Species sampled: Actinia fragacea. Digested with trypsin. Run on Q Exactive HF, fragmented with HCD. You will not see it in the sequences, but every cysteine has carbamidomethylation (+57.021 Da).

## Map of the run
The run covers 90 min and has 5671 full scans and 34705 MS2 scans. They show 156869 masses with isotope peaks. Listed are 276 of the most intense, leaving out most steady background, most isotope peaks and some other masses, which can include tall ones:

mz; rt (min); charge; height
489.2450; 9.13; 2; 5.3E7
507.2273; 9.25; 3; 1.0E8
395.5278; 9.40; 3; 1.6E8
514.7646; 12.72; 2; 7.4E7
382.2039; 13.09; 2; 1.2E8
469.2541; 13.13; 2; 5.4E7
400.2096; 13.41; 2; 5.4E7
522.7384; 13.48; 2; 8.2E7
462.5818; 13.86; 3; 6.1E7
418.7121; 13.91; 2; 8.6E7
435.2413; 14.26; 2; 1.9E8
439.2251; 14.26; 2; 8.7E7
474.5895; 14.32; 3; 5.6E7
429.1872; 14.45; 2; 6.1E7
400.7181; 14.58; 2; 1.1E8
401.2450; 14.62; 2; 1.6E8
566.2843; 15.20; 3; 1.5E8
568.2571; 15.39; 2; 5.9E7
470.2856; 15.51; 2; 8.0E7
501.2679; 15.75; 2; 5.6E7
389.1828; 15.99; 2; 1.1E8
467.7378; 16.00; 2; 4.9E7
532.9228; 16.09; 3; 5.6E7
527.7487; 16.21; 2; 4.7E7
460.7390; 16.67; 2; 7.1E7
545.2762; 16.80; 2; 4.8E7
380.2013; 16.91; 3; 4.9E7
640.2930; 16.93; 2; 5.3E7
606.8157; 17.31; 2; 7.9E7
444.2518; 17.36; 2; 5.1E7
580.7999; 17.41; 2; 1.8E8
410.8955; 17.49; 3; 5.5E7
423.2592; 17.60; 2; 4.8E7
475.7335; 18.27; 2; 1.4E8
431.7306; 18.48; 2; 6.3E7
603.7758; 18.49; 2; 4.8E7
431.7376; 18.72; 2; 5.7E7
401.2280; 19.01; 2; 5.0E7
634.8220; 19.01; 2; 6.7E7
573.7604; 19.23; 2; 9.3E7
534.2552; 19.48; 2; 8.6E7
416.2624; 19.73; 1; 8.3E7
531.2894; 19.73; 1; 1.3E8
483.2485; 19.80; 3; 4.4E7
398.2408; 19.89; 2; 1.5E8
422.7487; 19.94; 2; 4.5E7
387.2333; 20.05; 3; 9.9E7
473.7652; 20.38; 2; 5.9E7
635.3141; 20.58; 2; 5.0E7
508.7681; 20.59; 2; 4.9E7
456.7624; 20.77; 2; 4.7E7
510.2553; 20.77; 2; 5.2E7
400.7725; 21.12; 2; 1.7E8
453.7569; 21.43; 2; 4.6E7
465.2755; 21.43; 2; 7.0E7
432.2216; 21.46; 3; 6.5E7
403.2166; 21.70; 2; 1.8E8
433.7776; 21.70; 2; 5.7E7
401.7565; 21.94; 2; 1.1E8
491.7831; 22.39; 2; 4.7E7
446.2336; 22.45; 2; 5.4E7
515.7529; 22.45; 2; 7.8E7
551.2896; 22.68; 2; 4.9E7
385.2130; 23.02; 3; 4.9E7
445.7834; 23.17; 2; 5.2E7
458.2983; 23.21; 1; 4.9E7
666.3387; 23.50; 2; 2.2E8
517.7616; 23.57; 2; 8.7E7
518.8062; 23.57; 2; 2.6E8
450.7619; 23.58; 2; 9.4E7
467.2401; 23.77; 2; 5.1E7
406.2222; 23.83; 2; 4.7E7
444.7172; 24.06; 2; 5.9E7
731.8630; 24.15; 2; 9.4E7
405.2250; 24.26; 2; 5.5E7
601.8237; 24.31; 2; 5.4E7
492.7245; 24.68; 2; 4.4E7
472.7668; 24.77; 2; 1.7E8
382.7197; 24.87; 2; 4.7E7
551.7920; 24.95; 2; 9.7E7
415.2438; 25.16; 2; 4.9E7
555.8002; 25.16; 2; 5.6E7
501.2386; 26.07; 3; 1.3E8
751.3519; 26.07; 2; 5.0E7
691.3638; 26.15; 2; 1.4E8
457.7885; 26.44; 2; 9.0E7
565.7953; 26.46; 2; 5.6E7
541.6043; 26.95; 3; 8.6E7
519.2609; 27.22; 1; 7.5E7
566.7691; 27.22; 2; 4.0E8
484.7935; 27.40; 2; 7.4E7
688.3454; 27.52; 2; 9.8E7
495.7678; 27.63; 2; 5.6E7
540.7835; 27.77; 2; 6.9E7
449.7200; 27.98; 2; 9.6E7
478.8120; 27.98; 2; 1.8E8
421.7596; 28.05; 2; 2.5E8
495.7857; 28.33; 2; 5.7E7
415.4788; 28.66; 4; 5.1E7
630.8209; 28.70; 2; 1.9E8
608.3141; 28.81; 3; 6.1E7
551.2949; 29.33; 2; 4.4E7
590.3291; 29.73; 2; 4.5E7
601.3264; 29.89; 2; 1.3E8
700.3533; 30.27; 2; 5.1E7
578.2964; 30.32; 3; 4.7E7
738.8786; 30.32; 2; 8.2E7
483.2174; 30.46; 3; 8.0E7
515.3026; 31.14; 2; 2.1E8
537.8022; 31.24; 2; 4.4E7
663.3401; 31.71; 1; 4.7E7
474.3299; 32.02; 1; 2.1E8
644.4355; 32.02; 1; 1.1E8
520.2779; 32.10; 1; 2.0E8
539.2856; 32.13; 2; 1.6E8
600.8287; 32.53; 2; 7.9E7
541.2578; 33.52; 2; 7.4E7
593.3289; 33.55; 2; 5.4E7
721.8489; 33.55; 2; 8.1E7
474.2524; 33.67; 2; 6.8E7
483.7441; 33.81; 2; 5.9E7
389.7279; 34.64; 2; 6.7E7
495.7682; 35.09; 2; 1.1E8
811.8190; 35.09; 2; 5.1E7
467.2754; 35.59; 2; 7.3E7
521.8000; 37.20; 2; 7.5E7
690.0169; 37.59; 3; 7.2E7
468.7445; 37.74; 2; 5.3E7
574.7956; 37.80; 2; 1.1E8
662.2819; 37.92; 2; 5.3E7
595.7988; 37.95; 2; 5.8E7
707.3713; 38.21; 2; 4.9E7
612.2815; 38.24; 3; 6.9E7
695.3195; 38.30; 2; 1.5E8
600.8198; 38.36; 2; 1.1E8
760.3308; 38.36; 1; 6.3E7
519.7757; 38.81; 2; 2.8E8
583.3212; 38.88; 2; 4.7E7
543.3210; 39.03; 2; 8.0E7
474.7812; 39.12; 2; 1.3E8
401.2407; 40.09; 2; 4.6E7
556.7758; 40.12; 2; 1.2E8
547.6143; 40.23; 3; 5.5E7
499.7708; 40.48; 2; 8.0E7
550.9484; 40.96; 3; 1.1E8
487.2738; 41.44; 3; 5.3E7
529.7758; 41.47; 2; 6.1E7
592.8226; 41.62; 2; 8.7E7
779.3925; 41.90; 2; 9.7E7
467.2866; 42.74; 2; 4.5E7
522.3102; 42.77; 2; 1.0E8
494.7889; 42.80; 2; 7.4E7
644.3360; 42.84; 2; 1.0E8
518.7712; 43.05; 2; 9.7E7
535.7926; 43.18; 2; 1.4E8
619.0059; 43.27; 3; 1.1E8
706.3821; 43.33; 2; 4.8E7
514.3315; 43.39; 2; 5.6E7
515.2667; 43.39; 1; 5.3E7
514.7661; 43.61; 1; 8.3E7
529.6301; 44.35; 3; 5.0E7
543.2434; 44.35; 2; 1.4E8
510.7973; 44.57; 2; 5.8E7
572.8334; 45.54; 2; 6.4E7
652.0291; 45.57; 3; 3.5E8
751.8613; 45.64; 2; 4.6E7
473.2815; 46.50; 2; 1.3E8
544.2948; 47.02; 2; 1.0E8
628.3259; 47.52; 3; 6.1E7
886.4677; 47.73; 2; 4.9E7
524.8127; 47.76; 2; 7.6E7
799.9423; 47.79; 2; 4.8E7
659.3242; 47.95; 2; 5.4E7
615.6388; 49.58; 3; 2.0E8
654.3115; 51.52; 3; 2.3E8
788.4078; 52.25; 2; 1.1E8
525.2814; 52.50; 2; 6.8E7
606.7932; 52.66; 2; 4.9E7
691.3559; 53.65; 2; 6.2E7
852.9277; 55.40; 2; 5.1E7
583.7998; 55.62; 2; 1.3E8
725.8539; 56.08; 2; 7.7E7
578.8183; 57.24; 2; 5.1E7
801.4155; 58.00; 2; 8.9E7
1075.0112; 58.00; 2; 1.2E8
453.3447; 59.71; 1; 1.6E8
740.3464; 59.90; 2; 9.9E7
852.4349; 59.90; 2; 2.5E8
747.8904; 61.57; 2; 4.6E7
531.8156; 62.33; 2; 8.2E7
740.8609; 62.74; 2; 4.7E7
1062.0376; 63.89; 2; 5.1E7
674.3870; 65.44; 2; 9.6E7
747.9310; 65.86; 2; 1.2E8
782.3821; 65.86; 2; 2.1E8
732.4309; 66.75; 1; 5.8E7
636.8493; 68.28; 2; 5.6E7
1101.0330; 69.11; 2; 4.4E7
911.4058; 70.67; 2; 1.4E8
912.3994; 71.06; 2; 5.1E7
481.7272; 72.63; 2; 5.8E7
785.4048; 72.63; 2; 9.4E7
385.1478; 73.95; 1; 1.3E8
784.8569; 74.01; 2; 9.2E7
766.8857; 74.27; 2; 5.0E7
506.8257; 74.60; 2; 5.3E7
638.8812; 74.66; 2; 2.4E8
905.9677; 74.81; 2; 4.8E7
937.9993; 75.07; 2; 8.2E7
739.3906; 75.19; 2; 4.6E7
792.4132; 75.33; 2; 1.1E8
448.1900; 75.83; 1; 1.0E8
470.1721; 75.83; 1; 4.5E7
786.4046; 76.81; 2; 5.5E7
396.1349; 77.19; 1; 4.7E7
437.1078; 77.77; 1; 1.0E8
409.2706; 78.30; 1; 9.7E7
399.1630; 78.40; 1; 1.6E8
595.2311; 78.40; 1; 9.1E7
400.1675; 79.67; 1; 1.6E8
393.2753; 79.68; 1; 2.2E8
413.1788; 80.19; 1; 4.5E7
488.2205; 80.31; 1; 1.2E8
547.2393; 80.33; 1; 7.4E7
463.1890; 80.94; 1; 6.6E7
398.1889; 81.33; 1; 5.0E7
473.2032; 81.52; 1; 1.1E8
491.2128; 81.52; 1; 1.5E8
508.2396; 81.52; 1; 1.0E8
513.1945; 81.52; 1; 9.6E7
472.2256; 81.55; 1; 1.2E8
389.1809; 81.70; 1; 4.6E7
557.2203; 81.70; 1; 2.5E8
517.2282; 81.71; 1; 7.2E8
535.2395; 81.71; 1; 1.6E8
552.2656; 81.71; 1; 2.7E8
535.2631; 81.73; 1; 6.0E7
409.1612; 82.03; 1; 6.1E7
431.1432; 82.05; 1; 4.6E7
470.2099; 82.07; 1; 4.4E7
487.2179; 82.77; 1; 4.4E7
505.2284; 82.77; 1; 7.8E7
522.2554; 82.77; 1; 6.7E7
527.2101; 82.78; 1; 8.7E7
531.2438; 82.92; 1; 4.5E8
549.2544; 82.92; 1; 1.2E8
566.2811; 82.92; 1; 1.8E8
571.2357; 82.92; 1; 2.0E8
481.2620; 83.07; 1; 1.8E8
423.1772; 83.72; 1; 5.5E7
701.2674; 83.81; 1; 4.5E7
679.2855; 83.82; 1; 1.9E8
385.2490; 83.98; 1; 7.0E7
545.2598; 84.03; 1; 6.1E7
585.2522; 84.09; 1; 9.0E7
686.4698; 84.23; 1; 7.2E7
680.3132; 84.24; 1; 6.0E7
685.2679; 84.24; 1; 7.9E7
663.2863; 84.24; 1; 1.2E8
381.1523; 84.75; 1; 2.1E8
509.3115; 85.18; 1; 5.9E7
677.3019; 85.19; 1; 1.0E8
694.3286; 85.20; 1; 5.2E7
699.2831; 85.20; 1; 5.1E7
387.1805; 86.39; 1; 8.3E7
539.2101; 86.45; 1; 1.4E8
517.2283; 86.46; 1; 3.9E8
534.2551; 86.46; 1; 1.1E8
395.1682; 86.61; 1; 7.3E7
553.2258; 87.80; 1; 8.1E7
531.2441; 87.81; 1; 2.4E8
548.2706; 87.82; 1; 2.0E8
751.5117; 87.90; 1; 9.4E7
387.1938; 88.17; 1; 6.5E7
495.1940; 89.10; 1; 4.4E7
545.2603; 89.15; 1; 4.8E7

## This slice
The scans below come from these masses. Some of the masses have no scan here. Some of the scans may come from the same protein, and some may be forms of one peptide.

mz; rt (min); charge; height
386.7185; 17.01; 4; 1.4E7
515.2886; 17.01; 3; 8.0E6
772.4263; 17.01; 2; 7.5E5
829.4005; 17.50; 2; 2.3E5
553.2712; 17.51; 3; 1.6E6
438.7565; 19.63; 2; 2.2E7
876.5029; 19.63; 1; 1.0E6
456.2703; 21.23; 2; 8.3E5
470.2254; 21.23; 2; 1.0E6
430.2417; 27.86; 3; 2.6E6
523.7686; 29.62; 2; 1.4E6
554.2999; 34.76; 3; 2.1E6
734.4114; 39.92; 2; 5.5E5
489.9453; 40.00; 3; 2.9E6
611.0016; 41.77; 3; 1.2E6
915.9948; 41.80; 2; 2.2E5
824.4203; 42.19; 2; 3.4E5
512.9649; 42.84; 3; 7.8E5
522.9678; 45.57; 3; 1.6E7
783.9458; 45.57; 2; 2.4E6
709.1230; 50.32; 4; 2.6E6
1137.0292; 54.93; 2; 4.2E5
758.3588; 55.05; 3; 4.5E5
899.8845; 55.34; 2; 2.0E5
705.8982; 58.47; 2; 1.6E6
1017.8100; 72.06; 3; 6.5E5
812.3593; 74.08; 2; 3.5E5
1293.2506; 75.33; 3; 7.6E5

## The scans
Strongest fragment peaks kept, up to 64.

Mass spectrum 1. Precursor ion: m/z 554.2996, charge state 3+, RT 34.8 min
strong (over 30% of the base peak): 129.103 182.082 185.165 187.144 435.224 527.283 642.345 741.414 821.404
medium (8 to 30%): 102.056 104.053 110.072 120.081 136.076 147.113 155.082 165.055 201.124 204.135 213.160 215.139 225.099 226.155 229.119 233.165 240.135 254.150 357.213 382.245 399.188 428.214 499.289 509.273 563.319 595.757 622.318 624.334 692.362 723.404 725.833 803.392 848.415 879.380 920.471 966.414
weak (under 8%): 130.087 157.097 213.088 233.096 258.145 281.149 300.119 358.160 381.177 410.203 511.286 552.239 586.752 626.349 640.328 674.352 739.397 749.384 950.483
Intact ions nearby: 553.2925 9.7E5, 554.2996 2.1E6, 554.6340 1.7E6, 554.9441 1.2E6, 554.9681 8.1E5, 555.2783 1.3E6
Ions assigned: 435.224 = y4, 821.404 = y7, 741.414 = b7, 182.082 = y1, 187.144 = a2, 642.345 = b6, 136.076 = immonium Y, 254.150 = int PGV, 692.362 = y6, 920.471 = y8, 624.334 = b6-H2O, 102.056 = immonium E, 563.319 = y5, 803.392 = y7-H2O, 399.188 = int PDSV, 215.139 = b2, 428.214 = int KPDS, 382.245 = int KPGV, 723.404 = b7-H2O, 300.119 = int PDS, 281.149 = y2, 674.352 = y6-H2O, 358.160 = int VEE
Peptide candidates:
1. TIKPDSVVEEKPGVY (prob. 0.99)

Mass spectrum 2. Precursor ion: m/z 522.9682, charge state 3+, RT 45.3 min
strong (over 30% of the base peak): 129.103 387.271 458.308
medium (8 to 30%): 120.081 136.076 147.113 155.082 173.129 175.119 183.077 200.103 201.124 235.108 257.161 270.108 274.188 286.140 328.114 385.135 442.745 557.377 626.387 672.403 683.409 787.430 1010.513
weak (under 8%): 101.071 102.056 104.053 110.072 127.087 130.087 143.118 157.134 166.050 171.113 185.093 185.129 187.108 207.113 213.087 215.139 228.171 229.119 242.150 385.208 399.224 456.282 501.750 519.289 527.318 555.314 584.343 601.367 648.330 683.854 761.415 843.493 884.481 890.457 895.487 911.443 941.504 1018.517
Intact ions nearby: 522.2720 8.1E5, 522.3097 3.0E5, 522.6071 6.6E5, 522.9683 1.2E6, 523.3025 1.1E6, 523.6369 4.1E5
Ions assigned: 458.308 = y4, 387.271 = y3, 557.377 = y5, 787.430 = y7, 672.403 = y6, 1010.513 = b10, 175.119 = y1, 274.188 = y2, 201.124 = int VE-CO, 385.135 = int GPDD, 442.745 = y8^2+, 270.108 = int GPD, 328.114 = int PDD, 626.387 = b6, 683.409 = b7, 286.140 = int VEG, 257.161 = y2-NH3, 155.082 = int GP, 213.087 = int PD, 228.171 = b2, 941.504 = y9, 157.134 = int AI-CO, 884.481 = y8, 127.087 = int GP-CO, 143.118 = int GL-CO, 102.056 = immonium E, 229.119 = int VE, 519.289 = y10-NH3^2+, 185.129 = int AI, 171.113 = int GL, 185.093 = int PD-CO, 895.487 = b9, 399.224 = int VEGL, 456.282 = b4
Peptide candidates:
1. VKVEGLGPDDVAIVR (prob. 0.98)

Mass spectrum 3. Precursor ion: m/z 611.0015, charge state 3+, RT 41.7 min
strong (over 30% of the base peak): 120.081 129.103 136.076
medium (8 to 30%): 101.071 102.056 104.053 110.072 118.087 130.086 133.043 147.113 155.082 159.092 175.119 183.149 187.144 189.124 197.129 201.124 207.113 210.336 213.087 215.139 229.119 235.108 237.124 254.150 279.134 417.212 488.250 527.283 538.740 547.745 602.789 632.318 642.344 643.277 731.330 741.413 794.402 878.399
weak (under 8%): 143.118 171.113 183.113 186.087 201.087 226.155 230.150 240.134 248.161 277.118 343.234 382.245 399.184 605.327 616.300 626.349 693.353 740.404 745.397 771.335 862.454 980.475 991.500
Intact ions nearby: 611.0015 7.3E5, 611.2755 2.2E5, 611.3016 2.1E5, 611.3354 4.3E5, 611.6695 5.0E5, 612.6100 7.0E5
Relative to scan 1, the neutral mass is about 170.11 Da heavier. Shared peaks include scan 1's b2, b6 and b7. Moved by the same mass: that scan's y4 to 605.327 (y6 here), y7 to 991.500 (y9 here).
Ions assigned: 136.076 = immonium Y, 187.144 = a2, 118.087 = y1, 102.056 = immonium E, 189.124 = y2, 741.413 = b7, 215.139 = b2, 254.150 = int PGV, 417.212 = int PGVY, 197.129 = b2-H2O, 488.250 = int PGVYA, 642.344 = b6, 740.404 = b14^2+, 991.500 = y9, 605.327 = y6, 382.245 = int KPGV, 399.184 = int PDSV, 343.234 = b3, 171.113 = y2-H2O
Peptide candidates:
1. TIKPDSVVEEKPGVYAV (prob. 0.99)

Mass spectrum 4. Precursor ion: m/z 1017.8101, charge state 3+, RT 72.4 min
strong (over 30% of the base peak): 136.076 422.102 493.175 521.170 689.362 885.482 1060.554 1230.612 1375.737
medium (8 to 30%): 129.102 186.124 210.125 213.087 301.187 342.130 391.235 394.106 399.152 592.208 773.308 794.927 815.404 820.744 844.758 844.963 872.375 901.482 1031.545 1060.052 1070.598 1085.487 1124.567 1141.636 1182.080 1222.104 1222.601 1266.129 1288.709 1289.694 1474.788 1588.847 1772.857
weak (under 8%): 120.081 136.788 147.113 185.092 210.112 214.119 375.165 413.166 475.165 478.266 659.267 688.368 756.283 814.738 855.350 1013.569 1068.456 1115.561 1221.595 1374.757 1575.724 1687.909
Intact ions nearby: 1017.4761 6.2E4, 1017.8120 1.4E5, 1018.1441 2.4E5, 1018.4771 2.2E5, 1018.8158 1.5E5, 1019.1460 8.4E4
Ions assigned: none made
Peptide candidates: no confident match

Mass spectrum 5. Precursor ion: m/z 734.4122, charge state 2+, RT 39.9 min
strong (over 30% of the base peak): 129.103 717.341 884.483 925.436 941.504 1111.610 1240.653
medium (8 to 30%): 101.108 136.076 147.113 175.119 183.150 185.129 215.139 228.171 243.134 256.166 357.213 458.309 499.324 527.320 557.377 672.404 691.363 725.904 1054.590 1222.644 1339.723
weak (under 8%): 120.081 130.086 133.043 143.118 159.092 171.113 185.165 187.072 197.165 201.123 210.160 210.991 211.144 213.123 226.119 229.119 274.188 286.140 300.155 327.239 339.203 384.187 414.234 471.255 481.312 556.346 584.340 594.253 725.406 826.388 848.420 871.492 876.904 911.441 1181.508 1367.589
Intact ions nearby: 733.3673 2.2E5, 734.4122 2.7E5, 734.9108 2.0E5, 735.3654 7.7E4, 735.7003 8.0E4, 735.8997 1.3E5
Relative to scan 2, the neutral mass is about 99.07 Da lighter. Recurring here: scan 2's y1, y2, y4, y5, y6, y8 and y9. Moved by the same mass: scan 2's b4 to 357.213 (b3 here), b6 to 527.320 (b5 here), b7 to 584.340 (b6 here), b10 to 911.441 (b9 here).
Ions assigned: 941.504 = y9, 1240.653 = y12, 1111.610 = y11, 884.483 = y8, 557.377 = y5, 1339.723 = y13, 175.119 = y1, 527.320 = b5, 672.404 = y6, 357.213 = b3, 499.324 = a5, 1054.590 = y10, 185.129 = int AI, 228.171 = b2, 1222.644 = y12-H2O, 725.904 = precursor-NH3^2+, 101.108 = a1, 458.309 = y4, 725.406 = precursor-H2O^2+, 211.144 = b2-NH3, 339.203 = b3-H2O, 274.188 = y2, 143.118 = int GL-CO, 300.155 = int EGL, 911.441 = b9, 584.340 = b6, 471.255 = y9^2+, 229.119 = int VE, 171.113 = int GL, 201.123 = int VE-CO, 286.140 = int VEG, 187.072 = int EG, 556.346 = a6, 414.234 = b4, 210.160 = b2-H2O
Peptide candidates:
1. KVEGLGPDDVAIVR (prob. 0.99)

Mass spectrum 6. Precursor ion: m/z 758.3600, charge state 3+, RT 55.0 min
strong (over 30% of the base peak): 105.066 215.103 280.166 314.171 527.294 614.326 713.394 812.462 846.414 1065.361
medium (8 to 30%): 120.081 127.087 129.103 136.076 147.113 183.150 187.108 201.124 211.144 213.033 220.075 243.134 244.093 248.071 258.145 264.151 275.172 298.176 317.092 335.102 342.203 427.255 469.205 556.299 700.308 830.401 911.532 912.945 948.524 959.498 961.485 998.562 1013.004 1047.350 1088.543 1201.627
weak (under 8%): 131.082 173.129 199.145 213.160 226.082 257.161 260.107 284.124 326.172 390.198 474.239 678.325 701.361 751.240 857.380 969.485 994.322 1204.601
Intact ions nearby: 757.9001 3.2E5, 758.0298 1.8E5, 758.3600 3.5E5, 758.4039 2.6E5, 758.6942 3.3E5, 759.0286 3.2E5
Ions assigned: 614.326 = y6, 713.394 = y7, 527.294 = y5, 812.462 = y8, 280.166 = int PLS-H2O, 1065.361 = b10, 244.093 = int AGD, 998.562 = y10, 911.532 = y9, 298.176 = int PLS, 264.151 = y5^2+, 1047.350 = b10-H2O, 994.322 = b9, 751.240 = b6, 260.107 = b2, 284.124 = int DAP
Peptide candidates:
1. VCDCSEAGDAPLSVVVSPPTGR (prob. 0.90)

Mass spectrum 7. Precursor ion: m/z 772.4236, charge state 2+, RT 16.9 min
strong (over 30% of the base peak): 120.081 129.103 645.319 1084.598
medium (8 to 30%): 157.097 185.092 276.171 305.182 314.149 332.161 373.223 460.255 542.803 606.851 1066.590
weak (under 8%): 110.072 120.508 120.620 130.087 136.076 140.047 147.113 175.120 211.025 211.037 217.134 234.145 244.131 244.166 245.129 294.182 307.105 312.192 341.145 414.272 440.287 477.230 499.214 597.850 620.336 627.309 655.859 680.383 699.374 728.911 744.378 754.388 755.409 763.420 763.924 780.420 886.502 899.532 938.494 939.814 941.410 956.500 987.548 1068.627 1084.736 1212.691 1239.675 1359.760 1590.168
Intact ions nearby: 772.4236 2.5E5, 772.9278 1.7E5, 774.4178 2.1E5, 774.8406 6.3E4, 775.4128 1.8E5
Ions assigned: 1084.598 = y11, 129.103 = y1-H2O, 645.319 = y7, 120.081 = immonium F, 185.092 = b2, 332.161 = b3, 276.171 = int FK, 460.255 = b4, 157.097 = a2, 606.851 = y12^2+, 373.223 = int PFK, 542.803 = y11^2+, 1066.590 = y11-H2O, 314.149 = b3-H2O, 305.182 = y3, 763.924 = precursor-H2O^2+ iso1, 763.420 = precursor-H2O^2+, 728.911 = y14^2+, 680.383 = y13^2+, 234.145 = y2, 245.129 = int PF, 1212.691 = y12, 147.113 = y1, 1359.760 = y13, 627.309 = y7-H2O, 886.502 = y9, 899.532 = b8, 699.374 = b14^2+, 440.287 = int KPTI, 755.409 = y8-H2O, 987.548 = y10, 620.336 = b12^2+, 341.145 = int PAGD, 217.134 = int PF-CO, 655.859 = b13^2+, 477.230 = y5, 1239.675 = b12, 294.182 = int PTI-H2O, 130.087 = y1-NH3, 499.214 = int PAGDAS, 312.192 = int PTI, 597.850 = y12-H2O^2+
Peptide candidates:
1. SPFKPTIKPAGDASK (prob. 0.90)

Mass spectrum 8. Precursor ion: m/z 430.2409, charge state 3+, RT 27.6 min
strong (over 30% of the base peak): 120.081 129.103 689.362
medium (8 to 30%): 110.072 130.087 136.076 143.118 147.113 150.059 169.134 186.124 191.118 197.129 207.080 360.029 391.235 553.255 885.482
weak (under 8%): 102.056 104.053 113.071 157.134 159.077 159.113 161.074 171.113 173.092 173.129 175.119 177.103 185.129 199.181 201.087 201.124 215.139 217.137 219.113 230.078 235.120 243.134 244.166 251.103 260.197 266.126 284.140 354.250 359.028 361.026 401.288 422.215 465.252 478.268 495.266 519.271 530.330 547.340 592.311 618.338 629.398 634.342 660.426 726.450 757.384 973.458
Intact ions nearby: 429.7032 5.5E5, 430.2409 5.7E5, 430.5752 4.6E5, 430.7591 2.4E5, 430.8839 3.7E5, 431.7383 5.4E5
Ions assigned: 120.081 = immonium F, 129.103 = y1-H2O, 689.362 = y6, 147.113 = y1, 885.482 = y8, 191.118 = a2, 130.087 = y1-NH3, 391.235 = y3, 478.268 = y4, 219.113 = b2, 592.311 = y5
Peptide candidates:
1. FAGKPVPNSPFK (prob. 0.99)

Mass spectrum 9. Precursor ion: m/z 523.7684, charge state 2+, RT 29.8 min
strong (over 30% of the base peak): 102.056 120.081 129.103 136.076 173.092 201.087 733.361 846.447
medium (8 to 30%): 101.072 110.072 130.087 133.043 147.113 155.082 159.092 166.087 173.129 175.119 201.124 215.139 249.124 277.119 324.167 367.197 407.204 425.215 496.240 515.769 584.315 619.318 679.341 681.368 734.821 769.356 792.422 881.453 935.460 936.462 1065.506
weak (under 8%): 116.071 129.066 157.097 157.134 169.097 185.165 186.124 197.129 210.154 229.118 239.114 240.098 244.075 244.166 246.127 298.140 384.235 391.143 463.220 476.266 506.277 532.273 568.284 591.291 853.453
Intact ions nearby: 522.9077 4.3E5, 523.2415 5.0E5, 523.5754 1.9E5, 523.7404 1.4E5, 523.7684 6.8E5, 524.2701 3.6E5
Ions assigned: 120.081 = immonium F, 846.447 = y7, 173.092 = a2, 733.361 = y6, 201.087 = b2, 102.056 = immonium E, 166.087 = y1, 277.119 = y2-H2O, 681.368 = b6, 881.453 = b8, 584.315 = b5, 619.318 = y5, 853.453 = a8, 298.140 = int PAE, 169.097 = int PA, 463.220 = y4, 384.235 = int INR
Peptide candidates:
1. AEINRPAEF (prob. 0.99)

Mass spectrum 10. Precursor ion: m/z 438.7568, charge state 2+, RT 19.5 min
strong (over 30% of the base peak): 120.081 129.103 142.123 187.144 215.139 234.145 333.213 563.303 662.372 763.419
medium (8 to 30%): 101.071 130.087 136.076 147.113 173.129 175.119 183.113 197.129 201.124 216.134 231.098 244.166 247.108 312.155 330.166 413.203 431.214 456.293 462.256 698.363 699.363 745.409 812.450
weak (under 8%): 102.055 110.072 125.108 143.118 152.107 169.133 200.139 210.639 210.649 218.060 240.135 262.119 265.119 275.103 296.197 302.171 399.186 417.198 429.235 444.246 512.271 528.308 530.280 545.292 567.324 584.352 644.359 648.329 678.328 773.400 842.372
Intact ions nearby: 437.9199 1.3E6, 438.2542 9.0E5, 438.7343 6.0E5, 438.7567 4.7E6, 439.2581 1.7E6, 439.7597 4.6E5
Ions assigned: 763.419 = y7, 662.372 = y6, 187.144 = a2, 563.303 = y5, 129.103 = y1-H2O, 215.139 = b2, 234.145 = y2, 333.213 = y3, 330.166 = int VTE, 147.113 = y1, 201.124 = int TV, 173.129 = int TV-CO, 197.129 = b2-H2O, 312.155 = int VTE-H2O, 431.214 = int TVTE, 462.256 = y4, 231.098 = int TE, 130.087 = y1-NH3, 183.113 = int TV-H2O, 745.409 = y7-H2O, 216.134 = y2-H2O, 302.171 = int TVT, 644.359 = y6-H2O, 102.055 = immonium E, 429.235 = int VTEV, 444.246 = y4-H2O, 417.198 = int TEVS, 296.197 = b3-H2O, 545.292 = y5-H2O
Peptide candidates:
1. ITVTEVSK (prob. 0.99)

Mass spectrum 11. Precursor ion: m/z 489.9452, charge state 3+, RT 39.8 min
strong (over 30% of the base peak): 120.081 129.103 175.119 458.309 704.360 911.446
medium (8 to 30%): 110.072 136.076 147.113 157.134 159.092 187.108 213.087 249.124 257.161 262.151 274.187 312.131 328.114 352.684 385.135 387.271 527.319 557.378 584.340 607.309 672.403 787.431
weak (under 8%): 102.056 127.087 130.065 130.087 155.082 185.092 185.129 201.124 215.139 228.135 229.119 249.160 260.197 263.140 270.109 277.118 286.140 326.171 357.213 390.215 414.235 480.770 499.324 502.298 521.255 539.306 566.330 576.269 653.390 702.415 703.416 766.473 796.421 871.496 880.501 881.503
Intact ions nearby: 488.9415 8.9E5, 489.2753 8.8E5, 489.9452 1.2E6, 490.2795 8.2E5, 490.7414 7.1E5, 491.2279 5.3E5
Same neutral mass as scan 5, in a different charge state and at about the same time. The peaks in common include that scan's b5, b6, b9, y1, y2, y4, y5 and y6.
Ions assigned: 458.309 = y4, 911.446 = b9, 175.119 = y1, 387.271 = y3, 584.340 = b6, 527.319 = b5, 557.378 = y5, 787.431 = y7, 274.187 = y2, 385.135 = int GPDD, 672.403 = y6, 328.114 = int PDD, 257.161 = y2-NH3, 270.109 = int GPD, 357.213 = b3, 102.056 = immonium E, 796.421 = b8, 499.324 = a5, 228.135 = int GLG, 286.140 = int VEG, 414.235 = b4, 566.330 = b6-H2O
Peptide candidates:
1. KVEGLGPDDVAIVR (prob. 0.99)

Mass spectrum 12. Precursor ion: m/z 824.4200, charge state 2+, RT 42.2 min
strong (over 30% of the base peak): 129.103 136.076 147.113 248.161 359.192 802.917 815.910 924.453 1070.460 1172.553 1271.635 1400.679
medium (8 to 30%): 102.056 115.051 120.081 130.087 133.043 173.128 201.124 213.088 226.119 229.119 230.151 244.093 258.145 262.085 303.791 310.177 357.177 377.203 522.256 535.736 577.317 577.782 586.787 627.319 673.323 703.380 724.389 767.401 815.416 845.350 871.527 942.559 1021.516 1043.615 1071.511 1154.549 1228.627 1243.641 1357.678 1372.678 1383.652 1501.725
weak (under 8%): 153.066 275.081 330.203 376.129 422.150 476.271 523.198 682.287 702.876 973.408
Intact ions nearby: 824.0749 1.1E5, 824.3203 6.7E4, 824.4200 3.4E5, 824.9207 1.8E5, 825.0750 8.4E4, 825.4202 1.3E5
Ions assigned: 248.161 = y2, 1400.679 = b12, 129.103 = y1-H2O, 815.910 = precursor-NH3^2+, 147.113 = y1, 359.192 = y3-H2O, 924.453 = b8, 1172.553 = b10, 1271.635 = b11, 815.416 = precursor-H2O^2+, 627.319 = b5, 130.087 = y1-NH3, 120.081 = immonium F, 377.203 = y3, 1243.641 = a11, 244.093 = b2, 1154.549 = b10-H2O, 230.151 = y2-H2O, 1021.516 = y9, 1071.511 = b9, 1383.652 = b12-NH3, 1372.678 = a12, 173.128 = int TV-CO, 1501.725 = b13, 102.056 = immonium E, 201.124 = int TV, 357.177 = b3, 115.051 = b1, 577.782 = b10-H2O^2+, 229.119 = int VE, 577.317 = y5, 767.401 = y13^2+, 586.787 = b10^2+, 703.380 = y12^2+ iso1, 724.389 = y6, 476.271 = y4, 702.876 = y12^2+
Peptide candidates:
1. [+43.0058]-AEINRPAEFTVETK (prob. 0.90)

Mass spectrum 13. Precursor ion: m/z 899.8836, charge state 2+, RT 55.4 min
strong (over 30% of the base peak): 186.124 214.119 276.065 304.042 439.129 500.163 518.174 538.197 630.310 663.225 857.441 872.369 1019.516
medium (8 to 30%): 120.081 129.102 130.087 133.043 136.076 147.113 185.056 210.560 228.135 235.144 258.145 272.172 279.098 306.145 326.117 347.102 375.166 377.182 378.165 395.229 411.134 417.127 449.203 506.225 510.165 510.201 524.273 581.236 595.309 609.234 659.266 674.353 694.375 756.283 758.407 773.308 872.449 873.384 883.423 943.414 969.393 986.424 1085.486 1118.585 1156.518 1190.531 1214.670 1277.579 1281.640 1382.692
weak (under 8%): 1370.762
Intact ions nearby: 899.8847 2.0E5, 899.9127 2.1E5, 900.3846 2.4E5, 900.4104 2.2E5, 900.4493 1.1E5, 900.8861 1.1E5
Ions assigned: 439.129 = b3, 276.065 = b2, 538.197 = b4, 609.234 = b5, 136.076 = immonium Y, 377.182 = int YNV, 411.134 = a3, 510.201 = a4, 133.043 = a1, 449.203 = int DYVA, 581.236 = a5, 1190.531 = y11, 375.166 = int PYN, 378.165 = int DYV, 659.266 = int PDEGPY
Peptide candidates:
1. CDYVAPDEGPYNVNVS (prob. 0.50)

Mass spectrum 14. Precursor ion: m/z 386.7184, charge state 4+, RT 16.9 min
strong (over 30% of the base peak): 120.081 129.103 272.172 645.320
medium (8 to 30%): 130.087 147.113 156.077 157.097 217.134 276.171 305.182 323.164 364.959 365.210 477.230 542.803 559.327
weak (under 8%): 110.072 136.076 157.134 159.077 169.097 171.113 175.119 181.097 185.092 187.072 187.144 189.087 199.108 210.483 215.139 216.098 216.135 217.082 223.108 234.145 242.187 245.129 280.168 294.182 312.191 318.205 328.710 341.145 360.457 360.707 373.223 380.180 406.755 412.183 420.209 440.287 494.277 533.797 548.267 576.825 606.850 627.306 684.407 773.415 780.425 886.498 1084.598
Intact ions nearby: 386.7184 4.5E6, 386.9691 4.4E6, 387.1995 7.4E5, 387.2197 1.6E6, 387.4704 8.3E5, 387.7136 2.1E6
Same neutral mass as scan 7, in a different charge state and at about the same time. Recurring here: scan 7's y2, y3, y5, y7, y9, y11, y11^2+ and y12^2+.
Ions assigned: 129.103 = y1-H2O, 645.320 = y7, 120.081 = immonium F, 542.803 = y11^2+, 365.210 = y14^4+ iso1, 364.959 = y14^4+, 157.097 = a2, 147.113 = y1, 130.087 = y1-NH3, 323.164 = y7^2+, 305.182 = y3, 477.230 = y5, 234.145 = y2, 548.267 = y6, 294.182 = int PTI-H2O, 373.223 = int PFK, 773.415 = y8, 185.092 = b2, 341.145 = int PAGD, 440.287 = int KPTI, 627.306 = y7-H2O, 312.191 = int PTI, 533.797 = y11-H2O^2+, 684.407 = int PFKPTI, 494.277 = y10^2+, 412.183 = int PAGDA, 1084.598 = y11, 420.209 = y4, 216.135 = y2-H2O, 606.850 = y12^2+, 886.498 = y9
Peptide candidates:
1. SPFKPTIKPAGDASK (prob. 0.99)

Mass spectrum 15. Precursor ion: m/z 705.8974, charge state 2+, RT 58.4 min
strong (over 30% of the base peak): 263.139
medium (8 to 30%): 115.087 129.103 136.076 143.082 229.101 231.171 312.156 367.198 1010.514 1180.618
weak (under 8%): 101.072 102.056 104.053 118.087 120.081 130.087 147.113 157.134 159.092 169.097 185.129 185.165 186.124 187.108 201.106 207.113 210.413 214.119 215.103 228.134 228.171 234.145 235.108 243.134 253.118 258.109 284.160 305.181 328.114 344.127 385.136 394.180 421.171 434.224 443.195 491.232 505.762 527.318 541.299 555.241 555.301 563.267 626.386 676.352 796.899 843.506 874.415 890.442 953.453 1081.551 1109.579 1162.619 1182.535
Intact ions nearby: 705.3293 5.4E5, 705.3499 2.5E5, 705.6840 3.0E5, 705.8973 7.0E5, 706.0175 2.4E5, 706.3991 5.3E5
Relative to scan 2, the neutral mass is about 156.10 Da lighter. The peaks in common include scan 2's b2, b6 and b10. Shifted by that mass: scan 2's y2 to 118.087 (y1 here), y3 to 231.171 (y2 here).
Ions assigned: 1180.618 = b12, 1010.514 = b10, 231.171 = y2, 1109.579 = b11, 505.762 = b10^2+, 626.386 = b6, 1162.619 = b12-H2O, 102.056 = immonium E, 118.087 = y1, 228.171 = b2, 555.301 = b11^2+
Peptide candidates:
1. VKVEGLGPDDVAIV (prob. 0.85)

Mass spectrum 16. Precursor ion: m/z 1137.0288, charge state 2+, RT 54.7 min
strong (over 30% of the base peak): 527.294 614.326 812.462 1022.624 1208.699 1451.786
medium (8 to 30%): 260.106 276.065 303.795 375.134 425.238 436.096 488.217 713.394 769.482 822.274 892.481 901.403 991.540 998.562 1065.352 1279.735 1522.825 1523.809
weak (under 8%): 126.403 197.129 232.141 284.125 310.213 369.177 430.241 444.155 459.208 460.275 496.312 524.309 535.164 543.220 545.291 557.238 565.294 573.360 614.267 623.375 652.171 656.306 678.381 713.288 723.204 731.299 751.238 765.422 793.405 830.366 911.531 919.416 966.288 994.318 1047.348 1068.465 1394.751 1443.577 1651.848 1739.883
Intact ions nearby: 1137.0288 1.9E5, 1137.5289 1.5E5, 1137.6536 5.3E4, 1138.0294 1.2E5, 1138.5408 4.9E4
Same neutral mass as scan 6, at another charge and at about the same time. Recurring here: that scan's b9, b10, y5, y6, y7, y8, y9 and y10.
Ions assigned: 527.294 = y5, 614.326 = y6, 1208.699 = y12, 812.462 = y8, 1451.786 = y15, 713.394 = y7, 375.134 = b3, 1279.735 = y13, 1522.825 = y16, 998.562 = y10, 1065.352 = b10, 260.106 = b2, 436.096 = int CDC, 276.065 = int CD, 822.274 = b7, 994.318 = b9, 911.531 = y9, 430.241 = y4, 751.238 = b6, 1443.577 = b14-H2O, 535.164 = b4, 232.141 = y2, 284.125 = int DAP, 496.312 = int PLSVV, 1047.348 = b10-H2O
Peptide candidates:
1. VCDCSEAGDAPLSVVVSPPTGR (prob. 0.99)

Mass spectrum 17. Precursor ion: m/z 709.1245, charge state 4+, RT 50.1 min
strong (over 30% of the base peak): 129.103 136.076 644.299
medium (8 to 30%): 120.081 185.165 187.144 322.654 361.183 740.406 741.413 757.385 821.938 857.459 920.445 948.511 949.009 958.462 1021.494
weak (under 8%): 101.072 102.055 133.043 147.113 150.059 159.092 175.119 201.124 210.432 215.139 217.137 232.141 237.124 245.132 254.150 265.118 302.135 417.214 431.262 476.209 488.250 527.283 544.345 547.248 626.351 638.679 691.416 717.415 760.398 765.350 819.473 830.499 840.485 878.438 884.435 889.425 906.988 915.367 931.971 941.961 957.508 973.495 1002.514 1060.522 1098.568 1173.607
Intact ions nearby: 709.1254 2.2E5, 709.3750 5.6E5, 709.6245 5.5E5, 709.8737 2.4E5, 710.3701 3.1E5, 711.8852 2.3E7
Compared with scan 3, the neutral mass is about 1002.49 Da heavier. Recurring here: scan 3's b2, b7 and b14^2+.
Ions assigned: 644.299 = y6, 136.076 = immonium Y, 322.654 = y6^2+, 949.009 = b18-NH3^2+, 857.459 = b16^2+, 361.183 = y3, 757.385 = y7, 948.511 = b18-H2O^2+, 1021.494 = y9, 821.938 = b15^2+, 920.445 = y8, 741.413 = b7, 187.144 = a2, 740.406 = b14^2+, 254.150 = int PGV, 547.248 = y5, 840.485 = b8, 232.141 = y2, 215.139 = b2, 265.118 = y5-H2O^2+, 102.055 = immonium E, 201.124 = int VT, 906.988 = b17^2+, 476.209 = y4, 1098.568 = b10, 957.508 = b18^2+, 302.135 = int DSV, 175.119 = y1, 760.398 = y21^3+, 417.214 = int PGVY, 488.250 = int PGVYA, 638.679 = b18^3+
Peptide candidates:
1. TIKPDSVVEEKPGVYAVTYLPADEGR (prob. 0.99)

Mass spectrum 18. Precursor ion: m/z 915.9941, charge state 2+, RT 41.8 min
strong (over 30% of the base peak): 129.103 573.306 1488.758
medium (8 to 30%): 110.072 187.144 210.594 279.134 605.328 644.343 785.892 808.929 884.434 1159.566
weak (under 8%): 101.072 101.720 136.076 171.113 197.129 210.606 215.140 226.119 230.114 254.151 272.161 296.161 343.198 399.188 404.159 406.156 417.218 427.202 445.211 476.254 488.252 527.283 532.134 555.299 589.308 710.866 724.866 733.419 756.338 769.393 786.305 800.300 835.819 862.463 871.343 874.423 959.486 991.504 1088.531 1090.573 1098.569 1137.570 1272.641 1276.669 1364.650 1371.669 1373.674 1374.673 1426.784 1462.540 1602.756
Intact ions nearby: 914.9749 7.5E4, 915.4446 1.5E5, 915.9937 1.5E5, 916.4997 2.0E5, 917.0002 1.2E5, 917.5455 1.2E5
Same neutral mass as scan 3, at another charge and at about the same time. The peaks in common include scan 3's b2, y6 and y9.
Ions assigned: 1488.758 = y14, 187.144 = a2, 808.929 = y15^2+, 605.328 = y6, 215.140 = b2, 1090.573 = y10, 991.504 = y9, 1374.673 = y13-NH3, 1276.669 = y12, 136.076 = immonium Y, 399.188 = int PDSV, 488.252 = int PGVYA, 254.151 = int PGV, 862.463 = y8, 171.113 = y2-H2O, 476.254 = b9-H2O^2+, 1098.569 = b10, 1373.674 = y13-H2O, 733.419 = y7, 197.129 = b2-H2O
Peptide candidates:
1. TIKPDSVVEEKPGVYAV (prob. 0.99)

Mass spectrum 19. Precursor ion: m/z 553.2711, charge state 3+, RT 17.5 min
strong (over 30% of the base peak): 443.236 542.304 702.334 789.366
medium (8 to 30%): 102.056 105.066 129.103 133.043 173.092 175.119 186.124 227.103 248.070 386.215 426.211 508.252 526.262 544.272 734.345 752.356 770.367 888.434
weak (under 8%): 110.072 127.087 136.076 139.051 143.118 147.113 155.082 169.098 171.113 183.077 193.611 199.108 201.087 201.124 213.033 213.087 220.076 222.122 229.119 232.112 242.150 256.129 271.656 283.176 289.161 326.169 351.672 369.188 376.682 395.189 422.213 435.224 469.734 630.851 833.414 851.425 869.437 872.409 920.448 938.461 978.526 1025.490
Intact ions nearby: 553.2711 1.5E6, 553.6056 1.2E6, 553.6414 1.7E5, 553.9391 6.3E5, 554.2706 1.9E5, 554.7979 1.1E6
Ions assigned: 443.236 = y4, 542.304 = y5, 789.366 = y7, 702.334 = y6, 752.356 = b8-H2O, 770.367 = b8, 386.215 = y3, 526.262 = b6-H2O, 133.043 = immonium C(cam), 426.211 = y4-NH3, 248.070 = int SC, 175.119 = y1, 227.103 = int PE, 186.124 = int GK, 544.272 = b6, 173.092 = a2, 888.434 = y8, 102.056 = a1, 851.425 = b9-H2O, 201.087 = b2, 155.082 = int GP, 201.124 = int EV-CO, 256.129 = int GTP, 369.188 = y3-NH3, 326.169 = int PEV, 869.437 = b9, 127.087 = int GP-CO, 351.672 = y6^2+, 193.611 = y3^2+, 938.461 = b10-H2O, 183.077 = b2-H2O, 376.682 = b8-H2O^2+, 229.119 = int EV, 289.161 = y2, 220.076 = int SC-CO, 222.122 = y4^2+, 171.113 = int TP-CO, 395.189 = y7^2+, 435.224 = b9^2+, 469.734 = b10-H2O^2+, 271.656 = y5^2+, 199.108 = int TP
Peptide candidates:
1. EAGKGTPEVSCVGPNR (prob. 0.99)

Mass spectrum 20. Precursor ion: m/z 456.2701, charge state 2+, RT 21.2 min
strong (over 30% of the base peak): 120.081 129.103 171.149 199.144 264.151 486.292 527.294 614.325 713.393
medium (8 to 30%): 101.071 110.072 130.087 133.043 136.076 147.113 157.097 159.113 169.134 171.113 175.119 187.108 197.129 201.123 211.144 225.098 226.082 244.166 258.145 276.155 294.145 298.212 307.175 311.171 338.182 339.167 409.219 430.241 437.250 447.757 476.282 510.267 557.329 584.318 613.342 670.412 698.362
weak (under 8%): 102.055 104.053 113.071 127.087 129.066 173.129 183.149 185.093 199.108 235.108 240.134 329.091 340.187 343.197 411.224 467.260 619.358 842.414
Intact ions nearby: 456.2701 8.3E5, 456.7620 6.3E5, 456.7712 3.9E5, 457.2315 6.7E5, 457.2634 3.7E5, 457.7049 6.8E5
Against scan 16, this peptide measures about 1361.52 Da lighter. Recurring here: scan 16's y4, y5, y6 and y7.
Ions assigned: 713.393 = y7, 171.149 = a2, 199.144 = b2, 614.325 = y6, 527.294 = y5, 264.151 = y5^2+, 175.119 = y1, 430.241 = y4, 447.757 = precursor-NH3^2+, 187.108 = int VS, 510.267 = y5-NH3, 157.097 = int SP-CO, 159.113 = int VS-CO, 171.113 = int PT-CO, 298.212 = b3, 199.108 = int PT, 185.093 = int SP
Peptide candidates:
1. VVVSPPTGR (prob. 0.99)

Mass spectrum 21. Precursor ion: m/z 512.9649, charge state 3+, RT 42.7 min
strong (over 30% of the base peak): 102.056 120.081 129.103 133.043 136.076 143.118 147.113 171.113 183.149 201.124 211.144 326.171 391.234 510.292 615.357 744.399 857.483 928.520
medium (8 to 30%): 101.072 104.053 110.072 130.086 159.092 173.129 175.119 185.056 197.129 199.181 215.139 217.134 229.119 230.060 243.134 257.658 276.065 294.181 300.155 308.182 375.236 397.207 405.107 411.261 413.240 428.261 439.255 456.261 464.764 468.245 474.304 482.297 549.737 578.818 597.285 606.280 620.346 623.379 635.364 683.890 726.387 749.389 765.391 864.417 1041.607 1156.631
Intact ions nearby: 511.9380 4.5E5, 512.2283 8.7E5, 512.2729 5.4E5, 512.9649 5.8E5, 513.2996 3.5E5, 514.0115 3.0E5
Ions assigned: 326.171 = int PLD, 744.399 = y6, 129.103 = y1-H2O, 510.292 = b5, 615.357 = y5, 928.520 = y8, 102.056 = immonium E, 857.483 = y7, 147.113 = y1, 257.658 = y4^2+, 130.086 = y1-NH3, 397.207 = int APLD, 726.387 = y6-H2O, 413.240 = int VAIE, 308.182 = y5^2+, 482.297 = a5, 464.764 = y8^2+
Peptide candidates:
1. IAPLDVAIETPNRK (prob. 0.99)

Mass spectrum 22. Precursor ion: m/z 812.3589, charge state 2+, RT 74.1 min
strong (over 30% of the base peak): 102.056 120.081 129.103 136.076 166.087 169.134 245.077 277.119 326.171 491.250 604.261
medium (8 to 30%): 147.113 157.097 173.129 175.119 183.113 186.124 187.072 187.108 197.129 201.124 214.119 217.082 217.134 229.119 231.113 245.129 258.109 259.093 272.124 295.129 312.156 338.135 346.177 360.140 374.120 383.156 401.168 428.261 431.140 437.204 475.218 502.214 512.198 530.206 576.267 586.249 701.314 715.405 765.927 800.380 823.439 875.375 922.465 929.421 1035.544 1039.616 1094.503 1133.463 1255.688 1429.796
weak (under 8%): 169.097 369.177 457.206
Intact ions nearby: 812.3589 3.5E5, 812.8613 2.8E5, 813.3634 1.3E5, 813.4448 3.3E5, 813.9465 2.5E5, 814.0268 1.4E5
Ions assigned: 277.119 = y2-H2O, 120.081 = immonium F, 166.087 = y1, 604.261 = int PFTEE, 326.171 = int EPV, 491.250 = y4, 102.056 = immonium E, 129.103 = a2, 374.120 = int DEE, 295.129 = y2, 272.124 = b3, 475.218 = int EPFT, 530.206 = b5, 346.177 = int PFT, 401.168 = b4, 157.097 = b2, 360.140 = int TEE, 1133.463 = b10, 1094.503 = y9, 383.156 = b4-H2O, 701.314 = int PFTEEP, 502.214 = a5, 875.375 = b8, 512.198 = b5-H2O
Peptide candidates:
1. GVDEEPFTEEPVEF (prob. 0.99)

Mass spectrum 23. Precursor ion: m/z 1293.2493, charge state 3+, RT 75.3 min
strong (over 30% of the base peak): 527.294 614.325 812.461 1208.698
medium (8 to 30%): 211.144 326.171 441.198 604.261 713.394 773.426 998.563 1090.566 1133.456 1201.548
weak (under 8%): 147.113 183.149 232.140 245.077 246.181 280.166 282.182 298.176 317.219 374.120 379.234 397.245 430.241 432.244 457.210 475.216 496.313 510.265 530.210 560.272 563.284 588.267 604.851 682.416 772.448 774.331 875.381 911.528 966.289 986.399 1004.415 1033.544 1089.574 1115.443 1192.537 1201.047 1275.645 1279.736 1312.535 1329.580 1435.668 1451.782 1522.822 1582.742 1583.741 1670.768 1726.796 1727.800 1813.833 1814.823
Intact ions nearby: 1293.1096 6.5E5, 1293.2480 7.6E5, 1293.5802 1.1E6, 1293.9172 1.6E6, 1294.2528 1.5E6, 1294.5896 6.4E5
Relative to scan 6, this peptide measures about 1604.67 Da heavier. Recurring here: scan 6's y5, y6, y7, y8, y9 and y10.
Ions assigned: 527.294 = y5, 614.325 = y6, 1208.698 = y12, 812.461 = y8, 713.394 = y7, 1201.548 = y23-H2O^2+, 326.171 = int EPV, 998.563 = y10, 604.261 = int PFTEE, 1133.456 = b10, 211.144 = int PL, 1451.782 = y15, 183.149 = int PL-CO, 911.528 = y9, 280.166 = int PLS-H2O, 1279.736 = y13, 374.120 = int DEE, 530.210 = b5, 1004.415 = b9, 875.381 = b8, 282.182 = int APL, 245.077 = int DE, 496.313 = int PLSVV, 298.176 = int PLS, 1115.443 = b10-H2O, 232.140 = y2, 397.245 = int PLSV, 1522.822 = y16, 510.265 = y5-NH3, 604.851 = y12^2+, 430.241 = y4, 774.331 = b7, 1329.580 = b12, 475.216 = int EPFT
Peptide candidates:
1. GVDEEPFTEEPVEFVCDCSEAGDAPLSVVVSPPTGR (prob. 0.99)

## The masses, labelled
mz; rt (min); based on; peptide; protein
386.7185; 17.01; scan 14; SPFKPTIKPAGDASK; Filamin-A-like (A0A6P8IWE9)
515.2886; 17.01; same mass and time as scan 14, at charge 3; SPFKPTIKPAGDASK; Filamin-A-like (A0A6P8IWE9)
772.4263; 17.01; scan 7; SPFKPTIKPAGDASK; Filamin-A-like (A0A6P8IWE9)
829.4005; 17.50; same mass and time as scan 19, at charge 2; EAGKGTPEVSCVGPNR; Filamin-A-like (A0A6P8IWE9)
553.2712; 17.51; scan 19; EAGKGTPEVSCVGPNR; Filamin-A-like (A0A6P8IWE9)
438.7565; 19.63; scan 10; ITVTEVSK; Filamin-A-like (A0A6P8IWE9)
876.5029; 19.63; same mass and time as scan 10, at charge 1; ITVTEVSK; Filamin-A-like (A0A6P8IWE9)
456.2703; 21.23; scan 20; VVVSPPTGR; Filamin-A-like (A0A6P8IWE9)
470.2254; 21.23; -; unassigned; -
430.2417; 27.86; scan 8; FAGKPVPNSPFK; Filamin-A-like (A0A6P8IWE9)
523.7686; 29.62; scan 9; AEINRPAEF; Filamin-A-like (A0A6P8IWE9)
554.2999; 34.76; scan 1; TIKPDSVVEEKPGVY; Filamin-A-like (A0A6P8IWE9)
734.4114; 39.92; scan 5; KVEGLGPDDVAIVR; Filamin-A-like (A0A6P8IWE9)
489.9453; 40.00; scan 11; KVEGLGPDDVAIVR; Filamin-A-like (A0A6P8IWE9)
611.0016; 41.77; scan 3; TIKPDSVVEEKPGVYAV; Filamin-A-like (A0A6P8IWE9)
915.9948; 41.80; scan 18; TIKPDSVVEEKPGVYAV; Filamin-A-like (A0A6P8IWE9)
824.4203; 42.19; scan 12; [+43.0058]-AEINRPAEFTVETK; Filamin-A-like (A0A6P8IWE9)
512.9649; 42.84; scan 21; IAPLDVAIETPNRK; Filamin-A-like (A0A6P8IWE9)
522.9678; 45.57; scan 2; VKVEGLGPDDVAIVR; Filamin-A-like (A0A6P8IWE9)
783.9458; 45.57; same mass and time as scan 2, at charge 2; VKVEGLGPDDVAIVR; Filamin-A-like (A0A6P8IWE9)
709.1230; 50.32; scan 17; TIKPDSVVEEKPGVYAVTYLPADEGR; Filamin-A-like (A0A6P8IWE9)
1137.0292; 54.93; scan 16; VCDCSEAGDAPLSVVVSPPTGR; Filamin-A-like (A0A6P8IWE9)
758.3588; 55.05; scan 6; VCDCSEAGDAPLSVVVSPPTGR; Filamin-A-like (A0A6P8IWE9)
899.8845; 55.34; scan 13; CDYVAPDEGPYNVNVS (uncertain); Filamin-A-like (A0A6P8IWE9), if the peptide is right
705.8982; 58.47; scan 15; VKVEGLGPDDVAIV; Filamin-A-like (A0A6P8IWE9)
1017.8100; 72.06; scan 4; unassigned; -
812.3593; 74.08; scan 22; GVDEEPFTEEPVEF; Filamin-A-like (A0A6P8IWE9)
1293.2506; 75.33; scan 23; GVDEEPFTEEPVEFVCDCSEAGDAPLSVVVSPPTGR; Filamin-A-like (A0A6P8IWE9)

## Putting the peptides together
- Scans 1, 2, 3, 5, 6, 7, 8, 9, 10, 11, 12, 14, 15, 16, 17, 18, 19, 20, 21, 22 and 23: 17 peptides of Filamin-A-like (LOC116305872, A0A6P8IWE9, Actinia tenebrosa). These scans cover residues 990-997, 1018-1029, 1146-1159, 1259-1298, 1334-1369, 1409-1438 and 1449-1464 of its 2923 residues. Scan 13 may belong here too.